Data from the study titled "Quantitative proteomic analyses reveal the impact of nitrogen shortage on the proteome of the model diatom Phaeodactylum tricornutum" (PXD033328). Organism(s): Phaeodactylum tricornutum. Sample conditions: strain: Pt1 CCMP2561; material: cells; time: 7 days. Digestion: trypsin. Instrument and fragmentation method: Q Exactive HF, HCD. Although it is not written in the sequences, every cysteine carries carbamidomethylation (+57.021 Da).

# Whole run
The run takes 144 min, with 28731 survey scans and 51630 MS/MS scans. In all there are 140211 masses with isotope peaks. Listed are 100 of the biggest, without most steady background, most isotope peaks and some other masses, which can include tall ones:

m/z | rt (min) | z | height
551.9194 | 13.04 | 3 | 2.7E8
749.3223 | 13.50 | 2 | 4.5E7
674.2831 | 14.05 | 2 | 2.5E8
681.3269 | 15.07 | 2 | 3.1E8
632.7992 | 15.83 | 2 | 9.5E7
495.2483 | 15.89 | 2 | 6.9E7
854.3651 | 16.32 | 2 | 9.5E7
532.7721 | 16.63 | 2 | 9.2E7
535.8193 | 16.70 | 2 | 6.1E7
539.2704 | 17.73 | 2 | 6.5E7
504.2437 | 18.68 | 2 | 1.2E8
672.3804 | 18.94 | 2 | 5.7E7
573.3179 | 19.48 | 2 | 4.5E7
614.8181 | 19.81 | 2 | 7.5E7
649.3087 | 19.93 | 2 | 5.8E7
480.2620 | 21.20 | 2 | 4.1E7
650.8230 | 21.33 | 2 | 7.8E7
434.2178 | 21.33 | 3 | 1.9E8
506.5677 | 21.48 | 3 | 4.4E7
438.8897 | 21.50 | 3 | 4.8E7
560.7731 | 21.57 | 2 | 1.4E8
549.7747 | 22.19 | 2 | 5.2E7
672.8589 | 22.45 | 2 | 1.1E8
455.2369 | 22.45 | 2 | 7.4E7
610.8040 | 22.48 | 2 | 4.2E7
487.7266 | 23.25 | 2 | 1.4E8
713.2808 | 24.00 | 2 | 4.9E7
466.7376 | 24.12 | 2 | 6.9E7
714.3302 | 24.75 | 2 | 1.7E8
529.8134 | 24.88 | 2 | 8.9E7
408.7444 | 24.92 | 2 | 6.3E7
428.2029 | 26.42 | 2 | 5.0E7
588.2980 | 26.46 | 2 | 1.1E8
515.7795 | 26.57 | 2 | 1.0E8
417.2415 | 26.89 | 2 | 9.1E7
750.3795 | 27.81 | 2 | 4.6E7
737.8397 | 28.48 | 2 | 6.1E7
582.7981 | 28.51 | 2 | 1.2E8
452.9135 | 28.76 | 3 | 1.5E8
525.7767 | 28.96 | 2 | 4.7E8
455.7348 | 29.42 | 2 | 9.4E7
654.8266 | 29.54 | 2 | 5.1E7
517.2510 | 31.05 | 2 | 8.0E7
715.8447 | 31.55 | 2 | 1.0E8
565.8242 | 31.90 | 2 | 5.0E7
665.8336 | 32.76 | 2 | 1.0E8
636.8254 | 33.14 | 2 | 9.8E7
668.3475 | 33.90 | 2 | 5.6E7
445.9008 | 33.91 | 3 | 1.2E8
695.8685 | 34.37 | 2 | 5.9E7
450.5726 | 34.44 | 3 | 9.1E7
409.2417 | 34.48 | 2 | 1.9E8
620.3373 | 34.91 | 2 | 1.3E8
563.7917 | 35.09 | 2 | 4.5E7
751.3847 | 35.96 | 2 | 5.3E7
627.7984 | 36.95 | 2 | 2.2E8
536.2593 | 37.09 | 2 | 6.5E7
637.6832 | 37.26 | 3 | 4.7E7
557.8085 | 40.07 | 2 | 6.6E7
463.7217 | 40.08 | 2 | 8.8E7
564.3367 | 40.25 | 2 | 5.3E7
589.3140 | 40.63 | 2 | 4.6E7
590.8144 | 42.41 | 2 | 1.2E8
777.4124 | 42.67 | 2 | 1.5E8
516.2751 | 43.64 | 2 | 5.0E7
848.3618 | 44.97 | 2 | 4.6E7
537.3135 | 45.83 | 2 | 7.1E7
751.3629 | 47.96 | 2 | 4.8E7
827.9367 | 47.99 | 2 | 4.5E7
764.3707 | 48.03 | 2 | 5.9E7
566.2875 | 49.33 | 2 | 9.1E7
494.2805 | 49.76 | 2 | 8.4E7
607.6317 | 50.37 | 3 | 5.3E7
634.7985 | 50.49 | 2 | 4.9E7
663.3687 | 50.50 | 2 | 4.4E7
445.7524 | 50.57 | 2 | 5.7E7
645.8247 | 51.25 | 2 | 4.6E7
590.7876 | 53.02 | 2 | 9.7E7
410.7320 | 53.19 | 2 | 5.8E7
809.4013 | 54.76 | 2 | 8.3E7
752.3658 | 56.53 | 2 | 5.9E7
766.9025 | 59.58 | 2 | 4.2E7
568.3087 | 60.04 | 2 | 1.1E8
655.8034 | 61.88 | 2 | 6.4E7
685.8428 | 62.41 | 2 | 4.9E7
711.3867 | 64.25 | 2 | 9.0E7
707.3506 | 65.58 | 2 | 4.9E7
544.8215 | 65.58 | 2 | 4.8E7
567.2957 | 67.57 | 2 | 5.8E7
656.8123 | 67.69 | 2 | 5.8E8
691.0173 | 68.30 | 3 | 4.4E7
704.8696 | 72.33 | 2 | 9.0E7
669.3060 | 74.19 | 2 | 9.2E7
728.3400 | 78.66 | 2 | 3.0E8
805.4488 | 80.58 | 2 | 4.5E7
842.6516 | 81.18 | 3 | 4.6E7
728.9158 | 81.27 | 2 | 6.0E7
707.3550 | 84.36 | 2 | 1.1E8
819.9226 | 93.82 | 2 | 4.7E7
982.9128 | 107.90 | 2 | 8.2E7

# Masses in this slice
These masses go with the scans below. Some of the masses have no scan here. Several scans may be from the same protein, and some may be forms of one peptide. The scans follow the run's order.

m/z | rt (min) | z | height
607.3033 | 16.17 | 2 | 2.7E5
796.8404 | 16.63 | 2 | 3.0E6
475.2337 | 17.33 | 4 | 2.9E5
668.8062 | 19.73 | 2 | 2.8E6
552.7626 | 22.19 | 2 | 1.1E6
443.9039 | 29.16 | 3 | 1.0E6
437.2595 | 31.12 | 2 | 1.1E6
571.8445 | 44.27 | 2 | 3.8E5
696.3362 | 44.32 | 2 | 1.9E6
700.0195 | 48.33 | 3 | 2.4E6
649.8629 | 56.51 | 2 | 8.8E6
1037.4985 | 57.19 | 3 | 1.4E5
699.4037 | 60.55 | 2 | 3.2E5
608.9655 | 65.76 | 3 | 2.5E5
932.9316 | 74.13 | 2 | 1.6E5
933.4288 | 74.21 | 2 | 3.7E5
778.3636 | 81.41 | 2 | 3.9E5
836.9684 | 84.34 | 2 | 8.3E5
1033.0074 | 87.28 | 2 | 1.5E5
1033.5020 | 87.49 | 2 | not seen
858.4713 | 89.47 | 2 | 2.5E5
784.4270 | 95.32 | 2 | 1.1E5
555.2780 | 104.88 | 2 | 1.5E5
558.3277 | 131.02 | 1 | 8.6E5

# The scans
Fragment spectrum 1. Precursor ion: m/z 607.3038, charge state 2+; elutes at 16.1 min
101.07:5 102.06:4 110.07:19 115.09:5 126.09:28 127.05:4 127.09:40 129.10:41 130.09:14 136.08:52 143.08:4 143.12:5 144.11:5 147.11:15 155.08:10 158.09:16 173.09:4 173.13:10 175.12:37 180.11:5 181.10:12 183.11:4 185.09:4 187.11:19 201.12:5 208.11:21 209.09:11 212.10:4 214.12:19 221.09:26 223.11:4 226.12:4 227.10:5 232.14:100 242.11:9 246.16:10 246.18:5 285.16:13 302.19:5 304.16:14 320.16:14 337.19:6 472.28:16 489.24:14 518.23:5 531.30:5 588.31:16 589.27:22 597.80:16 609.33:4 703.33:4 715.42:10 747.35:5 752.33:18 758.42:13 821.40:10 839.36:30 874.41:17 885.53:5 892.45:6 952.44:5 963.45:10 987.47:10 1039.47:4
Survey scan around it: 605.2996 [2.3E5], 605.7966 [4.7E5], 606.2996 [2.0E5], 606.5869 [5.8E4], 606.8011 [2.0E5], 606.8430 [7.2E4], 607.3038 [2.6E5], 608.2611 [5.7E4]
Leading candidate: QPIGNDVAADGR isolated at M+1
Probability: 99%
Alternative assignments: nothing close
Peak identities: 101.07 a1+, 158.09 y1-NH3+, 175.12 y1+, 208.11 b2-H2O+, 209.09 b2-NH3+, 226.12 b2+, 232.14 y2+, 285.16 internal-IGN, 489.24 y5+, 588.31 y6+, 597.80 precursor-H2O++, 703.33 y7+, 874.41 y9+, 963.45 b10-H2O+, 987.47 y10+

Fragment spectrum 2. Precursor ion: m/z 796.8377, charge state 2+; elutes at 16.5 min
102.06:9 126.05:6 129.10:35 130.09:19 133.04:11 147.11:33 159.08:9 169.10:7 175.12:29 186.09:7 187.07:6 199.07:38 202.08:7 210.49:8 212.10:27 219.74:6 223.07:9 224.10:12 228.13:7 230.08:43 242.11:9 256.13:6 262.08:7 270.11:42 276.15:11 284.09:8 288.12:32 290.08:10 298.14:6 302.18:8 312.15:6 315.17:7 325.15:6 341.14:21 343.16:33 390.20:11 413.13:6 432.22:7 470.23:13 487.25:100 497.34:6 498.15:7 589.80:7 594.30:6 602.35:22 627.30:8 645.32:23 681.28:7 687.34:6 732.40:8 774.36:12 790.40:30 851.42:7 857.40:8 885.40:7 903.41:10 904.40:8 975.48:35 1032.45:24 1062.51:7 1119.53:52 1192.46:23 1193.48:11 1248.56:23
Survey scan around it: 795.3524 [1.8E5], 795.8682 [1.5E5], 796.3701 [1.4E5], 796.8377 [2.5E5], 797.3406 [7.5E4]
Leading candidate: ESALCEEEGTPNEK
Probability: 99%
Alternative assignments: nothing close
Peak identities: 102.06 a1+, 129.10 y1-H2O+, 130.09 y1-NH3+, 133.04 imm(C(cam)), 147.11 y1+, 159.08 internal-SA, 187.07 internal-EG, 199.07 b2-H2O+, 212.10 internal-PN, 256.13 internal-GTP, 262.08 internal-CE-CO, 270.11 b3-H2O+, 276.15 y2+, 288.12 b3+, 290.08 internal-CE, 341.14 internal-PNE, 390.20 y3+, 470.23 y4-NH3+, 487.25 y4+, 627.30 y6-H2O+, 645.32 y6+, 774.36 y7+, 885.40 y8-H2O+, 903.41 y8+, 1032.45 y9+, 1192.46 y10+

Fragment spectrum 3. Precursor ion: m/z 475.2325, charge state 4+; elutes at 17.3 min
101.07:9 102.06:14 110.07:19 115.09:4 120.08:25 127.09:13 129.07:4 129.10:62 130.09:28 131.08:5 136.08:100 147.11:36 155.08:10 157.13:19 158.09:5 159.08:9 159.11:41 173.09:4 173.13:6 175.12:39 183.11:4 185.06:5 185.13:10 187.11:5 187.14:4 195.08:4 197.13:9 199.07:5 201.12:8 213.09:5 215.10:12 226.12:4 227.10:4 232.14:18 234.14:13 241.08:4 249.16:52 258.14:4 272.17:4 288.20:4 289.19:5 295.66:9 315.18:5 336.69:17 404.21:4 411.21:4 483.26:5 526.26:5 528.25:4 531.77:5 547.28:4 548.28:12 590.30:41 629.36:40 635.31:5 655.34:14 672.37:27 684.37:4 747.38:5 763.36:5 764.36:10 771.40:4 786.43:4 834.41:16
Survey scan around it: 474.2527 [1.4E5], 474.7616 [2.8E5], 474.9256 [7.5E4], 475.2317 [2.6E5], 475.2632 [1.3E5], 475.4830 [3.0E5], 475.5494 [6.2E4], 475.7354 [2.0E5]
Leading candidate: QASETAALASM(ox)HAIEHSK
Probability: 90%
Alternative assignments: nothing close
Peak identities: 101.07 a1+, 102.06 imm(E), 110.07 imm(H), 129.10 y1-H2O+, 130.09 y1-NH3+, 147.11 y1+, 234.14 y2+, 528.25 y9++, 684.37 y6+, 764.36 b15++

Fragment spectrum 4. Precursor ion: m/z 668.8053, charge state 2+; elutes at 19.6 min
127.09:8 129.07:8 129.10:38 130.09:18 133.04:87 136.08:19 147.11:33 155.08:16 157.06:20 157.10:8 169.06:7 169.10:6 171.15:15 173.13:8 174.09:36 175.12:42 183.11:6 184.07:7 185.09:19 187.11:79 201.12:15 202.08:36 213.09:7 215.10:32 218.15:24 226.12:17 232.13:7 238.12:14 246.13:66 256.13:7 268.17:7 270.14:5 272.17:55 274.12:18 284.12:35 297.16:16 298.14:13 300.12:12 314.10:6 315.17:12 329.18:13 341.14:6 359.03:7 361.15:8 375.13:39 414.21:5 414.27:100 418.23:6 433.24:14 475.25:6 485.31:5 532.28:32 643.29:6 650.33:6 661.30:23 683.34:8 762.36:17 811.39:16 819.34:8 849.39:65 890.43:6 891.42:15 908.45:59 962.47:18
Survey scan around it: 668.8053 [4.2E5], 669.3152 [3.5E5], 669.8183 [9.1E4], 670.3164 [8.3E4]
Leading candidate: DVCLSTEGGAEAK
Probability: 99%
Alternative assignments: nothing close
Peak identities: 129.10 y1-H2O+, 130.09 y1-NH3+, 133.04 imm(C(cam)), 147.11 y1+, 187.11 a2+, 201.12 y2-NH3+, 215.10 b2+, 218.15 y2+, 329.18 y3-H2O+, 361.15 internal-CLS, 375.13 b3+, 418.23 y4+, 475.25 y5+, 532.28 y6+, 643.29 y7-H2O+, 762.36 y8+, 849.39 y9+, 962.47 y10+

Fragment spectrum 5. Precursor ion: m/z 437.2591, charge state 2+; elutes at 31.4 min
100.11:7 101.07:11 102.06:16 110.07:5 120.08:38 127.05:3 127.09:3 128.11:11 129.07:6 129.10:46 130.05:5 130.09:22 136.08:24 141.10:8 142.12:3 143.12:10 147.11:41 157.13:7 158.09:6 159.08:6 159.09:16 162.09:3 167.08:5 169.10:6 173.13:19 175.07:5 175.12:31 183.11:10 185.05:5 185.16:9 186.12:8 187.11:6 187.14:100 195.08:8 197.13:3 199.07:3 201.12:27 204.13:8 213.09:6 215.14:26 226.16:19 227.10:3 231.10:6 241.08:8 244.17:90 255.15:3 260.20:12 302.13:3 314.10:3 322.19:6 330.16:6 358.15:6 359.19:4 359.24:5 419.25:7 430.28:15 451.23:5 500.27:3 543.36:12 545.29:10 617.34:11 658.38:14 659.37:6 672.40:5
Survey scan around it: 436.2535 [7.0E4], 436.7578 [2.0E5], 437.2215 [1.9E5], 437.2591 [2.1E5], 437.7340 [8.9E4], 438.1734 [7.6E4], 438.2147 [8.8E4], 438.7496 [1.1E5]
Leading candidate: TLISVDPK isolated at M+1
Probability: 98%
Alternative assignments: nothing close
Peak identities: 129.10 y1-H2O+, 130.09 y1-NH3+, 147.11 y1+, 187.14 a2+, 197.13 b2-H2O+, 215.14 b2+, 226.16 y2-H2O+, 244.17 y2+, 302.13 internal-SVD, 359.19 y3+, 545.29 y5+, 658.38 y6+

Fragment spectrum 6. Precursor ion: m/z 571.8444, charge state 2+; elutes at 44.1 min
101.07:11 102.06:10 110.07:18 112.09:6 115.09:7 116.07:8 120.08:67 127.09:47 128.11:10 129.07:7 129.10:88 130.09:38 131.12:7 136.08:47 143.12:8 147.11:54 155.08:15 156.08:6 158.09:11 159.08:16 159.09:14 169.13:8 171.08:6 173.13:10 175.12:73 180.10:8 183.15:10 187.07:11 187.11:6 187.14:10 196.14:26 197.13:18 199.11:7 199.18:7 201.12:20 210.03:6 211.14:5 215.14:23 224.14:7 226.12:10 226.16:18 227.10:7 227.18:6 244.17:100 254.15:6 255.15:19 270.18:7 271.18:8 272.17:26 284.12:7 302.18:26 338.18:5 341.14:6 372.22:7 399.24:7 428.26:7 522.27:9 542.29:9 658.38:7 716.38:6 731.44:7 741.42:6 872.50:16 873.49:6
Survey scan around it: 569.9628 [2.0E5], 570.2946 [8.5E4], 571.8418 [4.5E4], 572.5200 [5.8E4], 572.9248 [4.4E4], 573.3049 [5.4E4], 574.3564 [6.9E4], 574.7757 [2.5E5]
Leading candidate: (carb)-VKTLISVDPK
Probability: 45%
Alternative assignments: VK(carb)TLISVDPK (confidence 45%)
Same sequence; the site is what is uncertain.
Peak identities for the leading candidate: 115.09 a1+, 129.10 y1-H2O+, 130.09 y1-NH3+, 147.11 y1+, 226.16 y2-H2O+, 244.17 y2+, 254.15 b2-NH3+, 271.18 b2+, 372.22 b3+, 658.38 y6+, 872.50 y8+

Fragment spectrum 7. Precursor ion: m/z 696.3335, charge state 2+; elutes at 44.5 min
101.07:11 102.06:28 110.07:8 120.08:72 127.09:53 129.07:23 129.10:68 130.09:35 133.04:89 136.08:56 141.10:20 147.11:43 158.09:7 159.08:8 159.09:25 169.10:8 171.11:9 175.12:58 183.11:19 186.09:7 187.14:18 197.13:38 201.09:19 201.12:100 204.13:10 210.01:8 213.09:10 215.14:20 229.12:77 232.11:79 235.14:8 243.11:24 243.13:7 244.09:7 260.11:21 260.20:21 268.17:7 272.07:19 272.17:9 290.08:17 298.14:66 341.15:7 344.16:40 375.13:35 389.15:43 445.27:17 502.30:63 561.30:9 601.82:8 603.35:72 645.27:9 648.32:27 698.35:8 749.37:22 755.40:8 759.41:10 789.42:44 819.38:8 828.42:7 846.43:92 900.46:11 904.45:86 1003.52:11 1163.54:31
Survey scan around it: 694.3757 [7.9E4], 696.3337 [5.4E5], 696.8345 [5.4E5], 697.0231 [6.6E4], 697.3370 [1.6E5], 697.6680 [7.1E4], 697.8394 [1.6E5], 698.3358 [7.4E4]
Leading candidate: VECVDWTGGQIK
Probability: 99%
Alternative assignments: nothing close
Peak identities: 101.07 imm(Q), 102.06 imm(E), 129.10 y1-H2O+, 130.09 y1-NH3+, 133.04 imm(C(cam)), 147.11 y1+, 159.09 imm(W), 201.12 a2+, 229.12 b2+, 243.11 internal-GGQ, 260.20 y2+, 344.16 internal-TGGQ, 375.13 internal-CVD, 389.15 b3+, 445.27 y4+, 502.30 y5+, 603.35 y6+, 789.42 y7+, 904.45 y8+, 1003.52 y9+, 1163.54 y10+

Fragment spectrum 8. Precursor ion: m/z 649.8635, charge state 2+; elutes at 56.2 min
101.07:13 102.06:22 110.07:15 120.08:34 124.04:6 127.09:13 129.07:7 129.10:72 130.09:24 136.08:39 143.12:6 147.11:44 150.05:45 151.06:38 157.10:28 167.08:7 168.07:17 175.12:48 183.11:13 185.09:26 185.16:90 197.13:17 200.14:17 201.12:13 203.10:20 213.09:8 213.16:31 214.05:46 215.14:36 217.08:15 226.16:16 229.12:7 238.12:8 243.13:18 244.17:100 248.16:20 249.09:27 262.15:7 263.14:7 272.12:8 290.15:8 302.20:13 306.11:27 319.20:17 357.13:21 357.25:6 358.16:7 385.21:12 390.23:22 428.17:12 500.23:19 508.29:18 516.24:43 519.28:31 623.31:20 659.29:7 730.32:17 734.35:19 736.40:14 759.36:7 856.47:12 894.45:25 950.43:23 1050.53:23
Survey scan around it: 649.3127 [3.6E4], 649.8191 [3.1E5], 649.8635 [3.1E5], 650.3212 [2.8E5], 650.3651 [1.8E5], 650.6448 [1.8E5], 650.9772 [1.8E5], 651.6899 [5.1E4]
Leading candidate: VLTEDEIAAIPK
Probability: 90%
Alternative assignments: nothing close
Peak identities: 102.06 imm(E), 129.10 y1-H2O+, 130.09 y1-NH3+, 147.11 y1+, 185.16 a2+, 213.16 b2+, 226.16 y2-H2O+, 244.17 y2+, 357.25 y3+, 385.21 internal-EIAA, 856.47 y8+

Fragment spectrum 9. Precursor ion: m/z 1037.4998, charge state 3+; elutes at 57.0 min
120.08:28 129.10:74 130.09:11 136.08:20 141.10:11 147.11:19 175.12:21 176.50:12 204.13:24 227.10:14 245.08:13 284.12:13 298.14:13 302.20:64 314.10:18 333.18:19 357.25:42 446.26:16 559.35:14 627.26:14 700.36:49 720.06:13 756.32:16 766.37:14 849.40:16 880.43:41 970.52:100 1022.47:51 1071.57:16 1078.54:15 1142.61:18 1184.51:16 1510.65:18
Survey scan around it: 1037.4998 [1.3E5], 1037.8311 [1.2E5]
Leading candidate: TKPEFYNVVSSNEAGDTEATPAESASAPLK
Probability: 90%
Alternative assignments: nothing close
Peak identities: 120.08 imm(F), 129.10 y1-H2O+, 130.09 y1-NH3+, 136.08 imm(Y), 147.11 y1+, 298.14 internal-PAE, 357.25 y3+, 766.37 b6+, 880.43 b7+, 970.52 y10+, 1071.57 y11+, 1078.54 b9+, 1142.61 y12+

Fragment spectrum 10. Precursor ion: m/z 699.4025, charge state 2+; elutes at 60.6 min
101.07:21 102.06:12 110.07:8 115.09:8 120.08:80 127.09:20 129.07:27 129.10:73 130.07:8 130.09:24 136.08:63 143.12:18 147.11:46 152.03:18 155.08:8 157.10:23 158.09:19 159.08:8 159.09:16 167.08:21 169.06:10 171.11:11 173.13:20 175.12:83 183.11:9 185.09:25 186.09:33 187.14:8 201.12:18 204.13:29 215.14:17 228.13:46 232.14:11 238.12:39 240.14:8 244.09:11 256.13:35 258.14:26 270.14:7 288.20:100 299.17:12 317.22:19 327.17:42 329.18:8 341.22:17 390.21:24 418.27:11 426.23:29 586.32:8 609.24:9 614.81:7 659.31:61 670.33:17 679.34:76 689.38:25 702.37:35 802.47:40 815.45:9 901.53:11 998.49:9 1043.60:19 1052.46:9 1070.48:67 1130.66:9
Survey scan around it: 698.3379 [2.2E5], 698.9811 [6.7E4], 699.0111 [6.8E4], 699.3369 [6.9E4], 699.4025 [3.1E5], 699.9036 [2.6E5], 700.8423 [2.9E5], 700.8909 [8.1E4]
Leading candidate: VAPSAAVIGDVTIGK
Probability: 99%
Alternative assignments: nothing close
Peak identities: 129.10 y1-H2O+, 130.09 y1-NH3+, 143.12 a2+, 147.11 y1+, 171.11 b2+, 204.13 y2+, 317.22 y3+, 418.27 y4+, 426.23 b5+, 689.38 y7+, 802.47 y8+, 901.53 y9+, 1043.60 y11+, 1130.66 y12+

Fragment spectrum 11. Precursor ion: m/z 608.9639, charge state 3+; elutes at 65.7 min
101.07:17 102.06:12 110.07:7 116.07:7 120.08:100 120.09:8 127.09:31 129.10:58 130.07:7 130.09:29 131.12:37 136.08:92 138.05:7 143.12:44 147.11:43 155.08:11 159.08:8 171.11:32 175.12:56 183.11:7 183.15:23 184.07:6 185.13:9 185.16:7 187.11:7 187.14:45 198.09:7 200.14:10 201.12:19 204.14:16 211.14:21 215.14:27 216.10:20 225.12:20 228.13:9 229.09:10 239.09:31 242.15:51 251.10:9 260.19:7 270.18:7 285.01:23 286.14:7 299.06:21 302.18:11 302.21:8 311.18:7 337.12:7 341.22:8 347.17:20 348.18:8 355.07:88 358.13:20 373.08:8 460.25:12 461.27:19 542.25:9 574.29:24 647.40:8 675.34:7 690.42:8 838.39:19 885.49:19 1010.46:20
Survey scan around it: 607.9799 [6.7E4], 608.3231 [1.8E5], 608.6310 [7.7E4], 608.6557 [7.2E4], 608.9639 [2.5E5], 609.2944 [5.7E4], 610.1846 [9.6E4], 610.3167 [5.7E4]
Leading candidate: GDVNTITIGDYTNIGDR isolated at M+1
Probability: 90%
Alternative assignments: nothing close
Peak identities: 136.08 imm(Y), 175.12 y1+, 347.17 y3+, 460.25 y4+, 574.29 y5+, 675.34 y6+, 838.39 y7+, 1010.46 y9+

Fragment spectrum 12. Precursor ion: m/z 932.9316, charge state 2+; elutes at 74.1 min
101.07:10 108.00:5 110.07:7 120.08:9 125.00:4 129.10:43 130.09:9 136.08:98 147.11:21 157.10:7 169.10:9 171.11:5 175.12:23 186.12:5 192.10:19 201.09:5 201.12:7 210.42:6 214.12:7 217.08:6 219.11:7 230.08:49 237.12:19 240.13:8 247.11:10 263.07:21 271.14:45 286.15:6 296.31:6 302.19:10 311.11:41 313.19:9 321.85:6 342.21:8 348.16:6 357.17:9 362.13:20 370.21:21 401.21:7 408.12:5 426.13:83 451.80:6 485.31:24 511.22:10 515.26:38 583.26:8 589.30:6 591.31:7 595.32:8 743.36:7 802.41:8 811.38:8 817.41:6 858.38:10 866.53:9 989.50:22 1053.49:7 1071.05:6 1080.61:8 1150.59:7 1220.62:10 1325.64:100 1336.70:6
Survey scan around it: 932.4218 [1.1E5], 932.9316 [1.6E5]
Leading candidate: YM(ox)DIPAALDDLDNPER isolated at M+1
Probability: 99%
Alternative assignments: nothing close
Peak identities: 136.08 imm(Y), 169.10 internal-PA, 175.12 y1+, 240.13 internal-PAA, 247.11 b2-CH4SO+, 263.07 internal-M(ox)D, 311.11 b2+, 362.13 b3-CH4SO+, 401.21 y3+, 408.12 b3-H2O+, 426.13 b3+, 515.26 y4+, 743.36 y6+, 858.38 y7+, 1325.64 y12+

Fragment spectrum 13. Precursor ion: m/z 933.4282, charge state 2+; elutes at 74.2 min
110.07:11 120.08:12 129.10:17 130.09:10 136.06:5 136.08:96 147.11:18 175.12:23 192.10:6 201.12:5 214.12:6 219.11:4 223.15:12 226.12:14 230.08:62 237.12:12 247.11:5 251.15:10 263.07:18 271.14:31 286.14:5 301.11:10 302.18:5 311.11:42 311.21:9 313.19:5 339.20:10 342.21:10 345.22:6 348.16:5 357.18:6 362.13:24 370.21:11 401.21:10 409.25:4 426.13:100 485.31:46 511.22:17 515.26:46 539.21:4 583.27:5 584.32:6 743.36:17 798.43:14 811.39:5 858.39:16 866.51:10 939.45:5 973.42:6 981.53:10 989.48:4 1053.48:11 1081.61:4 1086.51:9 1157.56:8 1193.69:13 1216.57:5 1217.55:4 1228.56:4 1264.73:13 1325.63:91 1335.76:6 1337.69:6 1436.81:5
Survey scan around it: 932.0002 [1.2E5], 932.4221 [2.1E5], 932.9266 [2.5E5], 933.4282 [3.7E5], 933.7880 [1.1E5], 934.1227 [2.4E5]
Leading candidate: YM(ox)DIPAALDDLDNPER isolated at M+2
Probability: 99%
Alternative assignments: nothing close
Peak identities: 136.08 imm(Y), 175.12 y1+, 247.11 b2-CH4SO+, 263.07 internal-M(ox)D, 311.11 b2+, 362.13 b3-CH4SO+, 401.21 y3+, 426.13 b3+, 511.22 a4+, 515.26 y4+, 539.21 b4+, 583.27 internal-PAALDD, 743.36 y6+, 858.39 y7+, 973.42 y8+, 1086.51 y9+, 1157.56 y10+, 1216.57 b11-H2O+, 1228.56 y11+, 1325.63 y12+

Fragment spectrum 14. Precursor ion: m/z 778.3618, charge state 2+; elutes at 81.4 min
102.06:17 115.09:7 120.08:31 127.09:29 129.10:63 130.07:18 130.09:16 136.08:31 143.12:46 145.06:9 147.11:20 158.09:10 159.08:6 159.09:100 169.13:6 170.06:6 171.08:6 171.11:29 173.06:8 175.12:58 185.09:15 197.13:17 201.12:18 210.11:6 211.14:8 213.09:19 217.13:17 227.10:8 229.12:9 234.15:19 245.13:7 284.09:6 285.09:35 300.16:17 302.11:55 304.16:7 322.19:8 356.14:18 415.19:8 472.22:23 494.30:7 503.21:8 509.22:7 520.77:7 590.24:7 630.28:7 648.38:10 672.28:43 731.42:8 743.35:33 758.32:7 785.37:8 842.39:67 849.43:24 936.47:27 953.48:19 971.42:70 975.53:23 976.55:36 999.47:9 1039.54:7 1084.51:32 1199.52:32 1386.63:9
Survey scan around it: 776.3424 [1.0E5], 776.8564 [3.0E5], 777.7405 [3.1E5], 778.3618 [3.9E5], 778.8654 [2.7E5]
Leading candidate: AVWDIEGIYCSSR
Probability: 99%
Alternative assignments: nothing close
Peak identities: 102.06 imm(E), 136.08 imm(Y), 143.12 a2+, 158.09 y1-NH3+, 159.09 imm(W), 171.11 b2+, 175.12 y1+, 201.12 internal-DI-CO, 229.12 internal-DI, 245.13 y2-NH3+, 300.16 internal-IEG, 302.11 internal-WD, 472.22 b4+, 509.22 y4+, 672.28 y5+, 785.37 y6+, 842.39 y7+, 971.42 y8+, 1084.51 y9+, 1199.52 y10+

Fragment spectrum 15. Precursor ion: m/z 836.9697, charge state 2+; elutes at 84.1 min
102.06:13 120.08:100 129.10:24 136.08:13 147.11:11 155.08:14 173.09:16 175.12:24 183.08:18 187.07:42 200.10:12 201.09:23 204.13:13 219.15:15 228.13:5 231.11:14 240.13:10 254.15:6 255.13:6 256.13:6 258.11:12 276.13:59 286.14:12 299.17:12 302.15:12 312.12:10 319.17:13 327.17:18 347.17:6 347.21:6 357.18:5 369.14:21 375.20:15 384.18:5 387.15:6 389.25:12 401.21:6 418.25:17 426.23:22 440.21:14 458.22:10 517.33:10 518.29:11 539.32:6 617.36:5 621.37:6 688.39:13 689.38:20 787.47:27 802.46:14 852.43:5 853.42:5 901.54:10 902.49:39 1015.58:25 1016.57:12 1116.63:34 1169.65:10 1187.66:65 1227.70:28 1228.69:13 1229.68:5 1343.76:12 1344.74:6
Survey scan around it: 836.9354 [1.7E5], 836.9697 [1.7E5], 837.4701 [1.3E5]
Relative to scan 10, the neutral mass is about 275.13 Da heavier. Shared peaks include scan 10's y1+, y2+, y7+, y8+ and y9+.
Leading candidate: GAFVAPSAAVIGDVTIGK
Probability: 99%
Alternative assignments: nothing close
Peak identities: 120.08 imm(F), 129.10 y1-H2O+, 147.11 y1+, 204.13 y2+, 256.13 internal-APS, 276.13 b3+, 286.14 internal-IGD, 327.17 internal-APSA, 347.21 a4+, 375.20 b4+, 426.23 internal-PSAAV, 517.33 y5+, 539.32 internal-PSAAVI, 689.38 y7+, 802.46 y8+, 901.54 y9+
Looks chimeric with: EAEGVATIDVAVETLR (2+), giving 175.12 y1+, 201.09 b2+, 387.15 b4+, 389.25 y3+, 518.29 y4+, 617.36 y5+, 688.39 y6+, 902.49 y8+, 1015.58 y9+, 1116.63 y10+, 1187.66 y11+, 1343.76 y13+

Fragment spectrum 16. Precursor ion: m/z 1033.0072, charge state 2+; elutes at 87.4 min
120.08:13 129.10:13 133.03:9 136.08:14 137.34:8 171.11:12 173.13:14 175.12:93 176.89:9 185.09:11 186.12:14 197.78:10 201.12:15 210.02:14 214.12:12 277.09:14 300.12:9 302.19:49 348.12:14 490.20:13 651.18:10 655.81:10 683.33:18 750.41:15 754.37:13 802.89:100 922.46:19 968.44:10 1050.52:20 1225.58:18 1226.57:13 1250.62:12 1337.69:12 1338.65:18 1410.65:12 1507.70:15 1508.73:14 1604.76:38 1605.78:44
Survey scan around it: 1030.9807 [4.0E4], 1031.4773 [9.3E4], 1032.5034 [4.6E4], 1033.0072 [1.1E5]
Leading candidate: SLGTTPPCSIQGDFSILDR isolated at M+1
Probability: 99%
Alternative assignments: nothing close
Peak identities: 120.08 imm(F), 171.11 internal-LG, 173.13 a2+, 175.12 y1+, 201.12 b2+, 750.41 y6+, 754.37 y13++, 802.89 y14++, 922.46 y8+, 1050.52 y9+, 1250.62 y11+, 1410.65 y12+, 1507.70 y13+, 1604.76 y14+, 1605.78 y14+ isotope

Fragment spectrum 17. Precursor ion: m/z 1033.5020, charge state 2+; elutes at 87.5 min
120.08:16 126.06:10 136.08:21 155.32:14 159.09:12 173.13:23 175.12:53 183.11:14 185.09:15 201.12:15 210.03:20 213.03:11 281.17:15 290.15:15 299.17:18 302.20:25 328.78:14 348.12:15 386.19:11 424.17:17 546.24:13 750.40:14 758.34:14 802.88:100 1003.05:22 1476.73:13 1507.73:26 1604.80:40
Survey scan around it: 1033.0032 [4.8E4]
Leading candidate: SLGTTPPCSIQGDFSILDR isolated at M+2
Probability: 75%
Alternative assignments: nothing close
Peak identities: 120.08 imm(F), 173.13 a2+, 175.12 y1+, 183.11 b2-H2O+, 201.12 b2+, 290.15 y2+, 299.17 internal-IQG, 750.40 y6+, 802.88 y14++, 1507.73 y13+, 1604.80 y14+

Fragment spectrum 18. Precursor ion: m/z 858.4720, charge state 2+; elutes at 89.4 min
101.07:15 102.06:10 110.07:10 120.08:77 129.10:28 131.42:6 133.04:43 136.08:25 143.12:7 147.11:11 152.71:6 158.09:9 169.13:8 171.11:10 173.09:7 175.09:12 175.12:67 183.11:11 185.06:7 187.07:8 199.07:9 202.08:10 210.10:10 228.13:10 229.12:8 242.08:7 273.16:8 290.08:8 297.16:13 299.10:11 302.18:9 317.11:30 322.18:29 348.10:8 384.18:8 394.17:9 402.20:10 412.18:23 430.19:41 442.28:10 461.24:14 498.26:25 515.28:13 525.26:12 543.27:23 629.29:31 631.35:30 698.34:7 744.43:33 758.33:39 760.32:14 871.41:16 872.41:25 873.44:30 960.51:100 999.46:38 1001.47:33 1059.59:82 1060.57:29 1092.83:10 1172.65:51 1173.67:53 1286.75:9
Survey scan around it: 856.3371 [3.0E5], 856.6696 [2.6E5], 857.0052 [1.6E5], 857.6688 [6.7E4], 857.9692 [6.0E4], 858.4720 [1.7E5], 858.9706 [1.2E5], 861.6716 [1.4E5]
Leading candidate: LGGSDILVSELGLGTQR isolated at M+1
Probability: 99%
Alternative assignments: nothing close
Peak identities: 101.07 imm(Q), 102.06 imm(E), 143.12 a2+, 158.09 y1-NH3+, 171.11 b2+, 175.12 y1+, 202.08 internal-GGS, 228.13 b3+, 297.16 b4-H2O+, 317.11 internal-GGSD, 402.20 a5+, 412.18 b5-H2O+, 430.19 b5+, 461.24 y4+, 515.28 a6+, 525.26 b6-H2O+, 543.27 b6+, 631.35 y6+, 744.43 y7+, 960.51 y9+, 1059.59 y10+, 1172.65 y11+, 1173.67 y11+ isotope

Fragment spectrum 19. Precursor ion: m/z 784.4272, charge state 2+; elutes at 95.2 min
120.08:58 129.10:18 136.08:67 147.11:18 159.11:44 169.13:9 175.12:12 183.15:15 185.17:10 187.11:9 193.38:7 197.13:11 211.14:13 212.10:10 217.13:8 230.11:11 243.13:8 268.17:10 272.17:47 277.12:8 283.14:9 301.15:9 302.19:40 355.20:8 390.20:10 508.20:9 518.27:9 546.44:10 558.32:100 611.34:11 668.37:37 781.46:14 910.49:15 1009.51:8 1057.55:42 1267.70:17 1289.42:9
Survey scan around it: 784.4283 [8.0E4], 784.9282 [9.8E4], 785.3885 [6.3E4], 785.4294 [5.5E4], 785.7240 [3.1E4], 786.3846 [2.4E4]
Leading candidate: SVNPIFEIGPLEPR
Probability: 99%
Alternative assignments: nothing close
Peak identities: 120.08 imm(F), 159.11 a2+, 175.12 y1+, 183.15 internal-PI-CO, 187.11 b2+, 211.14 internal-PI, 212.10 internal-NP, 243.13 internal-EI, 268.17 internal-IGP, 272.17 y2+, 277.12 internal-FE, 283.14 b3-H2O+, 301.15 b3+, 390.20 internal-IFE, 611.34 y5+, 668.37 y6+, 781.46 y7+, 910.49 y8+, 1057.55 y9+, 1267.70 y11+

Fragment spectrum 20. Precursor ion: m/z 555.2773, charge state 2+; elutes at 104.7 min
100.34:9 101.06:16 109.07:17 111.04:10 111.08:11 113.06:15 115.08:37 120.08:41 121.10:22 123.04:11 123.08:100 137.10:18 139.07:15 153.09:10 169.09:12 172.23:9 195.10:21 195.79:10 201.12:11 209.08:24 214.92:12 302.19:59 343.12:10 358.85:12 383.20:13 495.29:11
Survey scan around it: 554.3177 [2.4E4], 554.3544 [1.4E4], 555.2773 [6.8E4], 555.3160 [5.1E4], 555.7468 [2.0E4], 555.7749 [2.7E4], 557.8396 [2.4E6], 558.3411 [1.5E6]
Leading candidate: no confident match

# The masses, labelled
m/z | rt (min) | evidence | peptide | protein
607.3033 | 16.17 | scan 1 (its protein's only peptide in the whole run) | QPIGNDVAADGR isolated at M+1 | Uncharacterized protein (B7GD72) (rests on one peptide)
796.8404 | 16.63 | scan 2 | ESALCEEEGTPNEK | Formidase (B7FYS6)
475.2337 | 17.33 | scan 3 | QASETAALASM(ox)HAIEHSK | Gamma carbonic anhydrase family protein (B7FY50)
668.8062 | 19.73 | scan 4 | DVCLSTEGGAEAK | Formidase (B7FYS6)
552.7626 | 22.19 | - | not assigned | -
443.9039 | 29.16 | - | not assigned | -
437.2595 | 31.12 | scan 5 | TLISVDPK isolated at M+1 | Formidase (B7FYS6)
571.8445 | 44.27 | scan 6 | (carb)-VKTLISVDPK (site uncertain) | Formidase (B7FYS6)
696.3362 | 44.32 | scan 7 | VECVDWTGGQIK | Formidase (B7FYS6)
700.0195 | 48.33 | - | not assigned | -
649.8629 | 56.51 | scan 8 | VLTEDEIAAIPK | Gamma carbonic anhydrase family protein (B7FY50)
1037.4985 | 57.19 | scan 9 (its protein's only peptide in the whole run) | TKPEFYNVVSSNEAGDTEATPAESASAPLK | Uncharacterized protein (B7GD72) (rests on one peptide)
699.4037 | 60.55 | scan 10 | VAPSAAVIGDVTIGK | Gamma carbonic anhydrase family protein (B7FY50)
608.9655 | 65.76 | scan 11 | GDVNTITIGDYTNIGDR isolated at M+1 | Gamma carbonic anhydrase family protein (B7FY50)
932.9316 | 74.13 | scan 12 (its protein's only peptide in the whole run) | YM(ox)DIPAALDDLDNPER isolated at M+1 | NADP-dependent oxidoreductase domain-containing protein (B7G225) (rests on one peptide)
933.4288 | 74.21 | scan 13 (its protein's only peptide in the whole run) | YM(ox)DIPAALDDLDNPER isolated at M+2 | NADP-dependent oxidoreductase domain-containing protein (B7G225) (rests on one peptide)
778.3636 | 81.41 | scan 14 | AVWDIEGIYCSSR | Formidase (B7FYS6)
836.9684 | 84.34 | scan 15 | GAFVAPSAAVIGDVTIGK | Gamma carbonic anhydrase family protein (B7FY50)
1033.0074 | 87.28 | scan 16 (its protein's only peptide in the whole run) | SLGTTPPCSIQGDFSILDR isolated at M+1 | NADP-dependent oxidoreductase domain-containing protein (B7G225) (rests on one peptide)
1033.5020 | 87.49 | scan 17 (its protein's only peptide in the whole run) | SLGTTPPCSIQGDFSILDR isolated at M+2 (uncertain) | NADP-dependent oxidoreductase domain-containing protein (B7G225), if the peptide is right (rests on one peptide)
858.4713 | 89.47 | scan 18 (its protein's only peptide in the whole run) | LGGSDILVSELGLGTQR isolated at M+1 | NADP-dependent oxidoreductase domain-containing protein (B7G225) (rests on one peptide)
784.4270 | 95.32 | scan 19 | SVNPIFEIGPLEPR | Formidase (B7FYS6)
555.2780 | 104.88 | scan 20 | not assigned | -
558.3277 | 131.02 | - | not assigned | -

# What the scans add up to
- Scans 1 and 9: 2 peptides of Uncharacterized protein (PHATRDRAFT_50175, B7GD72). These scans cover residues 287-298 and 731-760 of its 861 residues.
- Scans 2, 4, 5, 6, 7, 14 and 19: 7 peptides of Formidase (PHATRDRAFT_54476, B7FYS6). These scans cover residues 2-11, 43-54, 128-140, 172-185, 314-327 and 434-446 of its 451 residues.
- Scans 3, 8, 10, 11 and 15: 5 peptides of Gamma carbonic anhydrase family protein (PHATRDRAFT_35304, B7FY50). These scans cover residues 9-26, 38-54 and 139-168 of its 175 residues.
- Scans 12, 13, 16 and 18: 3 peptides of NADP-dependent oxidoreductase domain-containing protein (PHATRDRAFT_46990, B7G225). These scans cover residues 78-94, 275-293 and 328-343 of its 470 residues. Scan 17 may belong here too.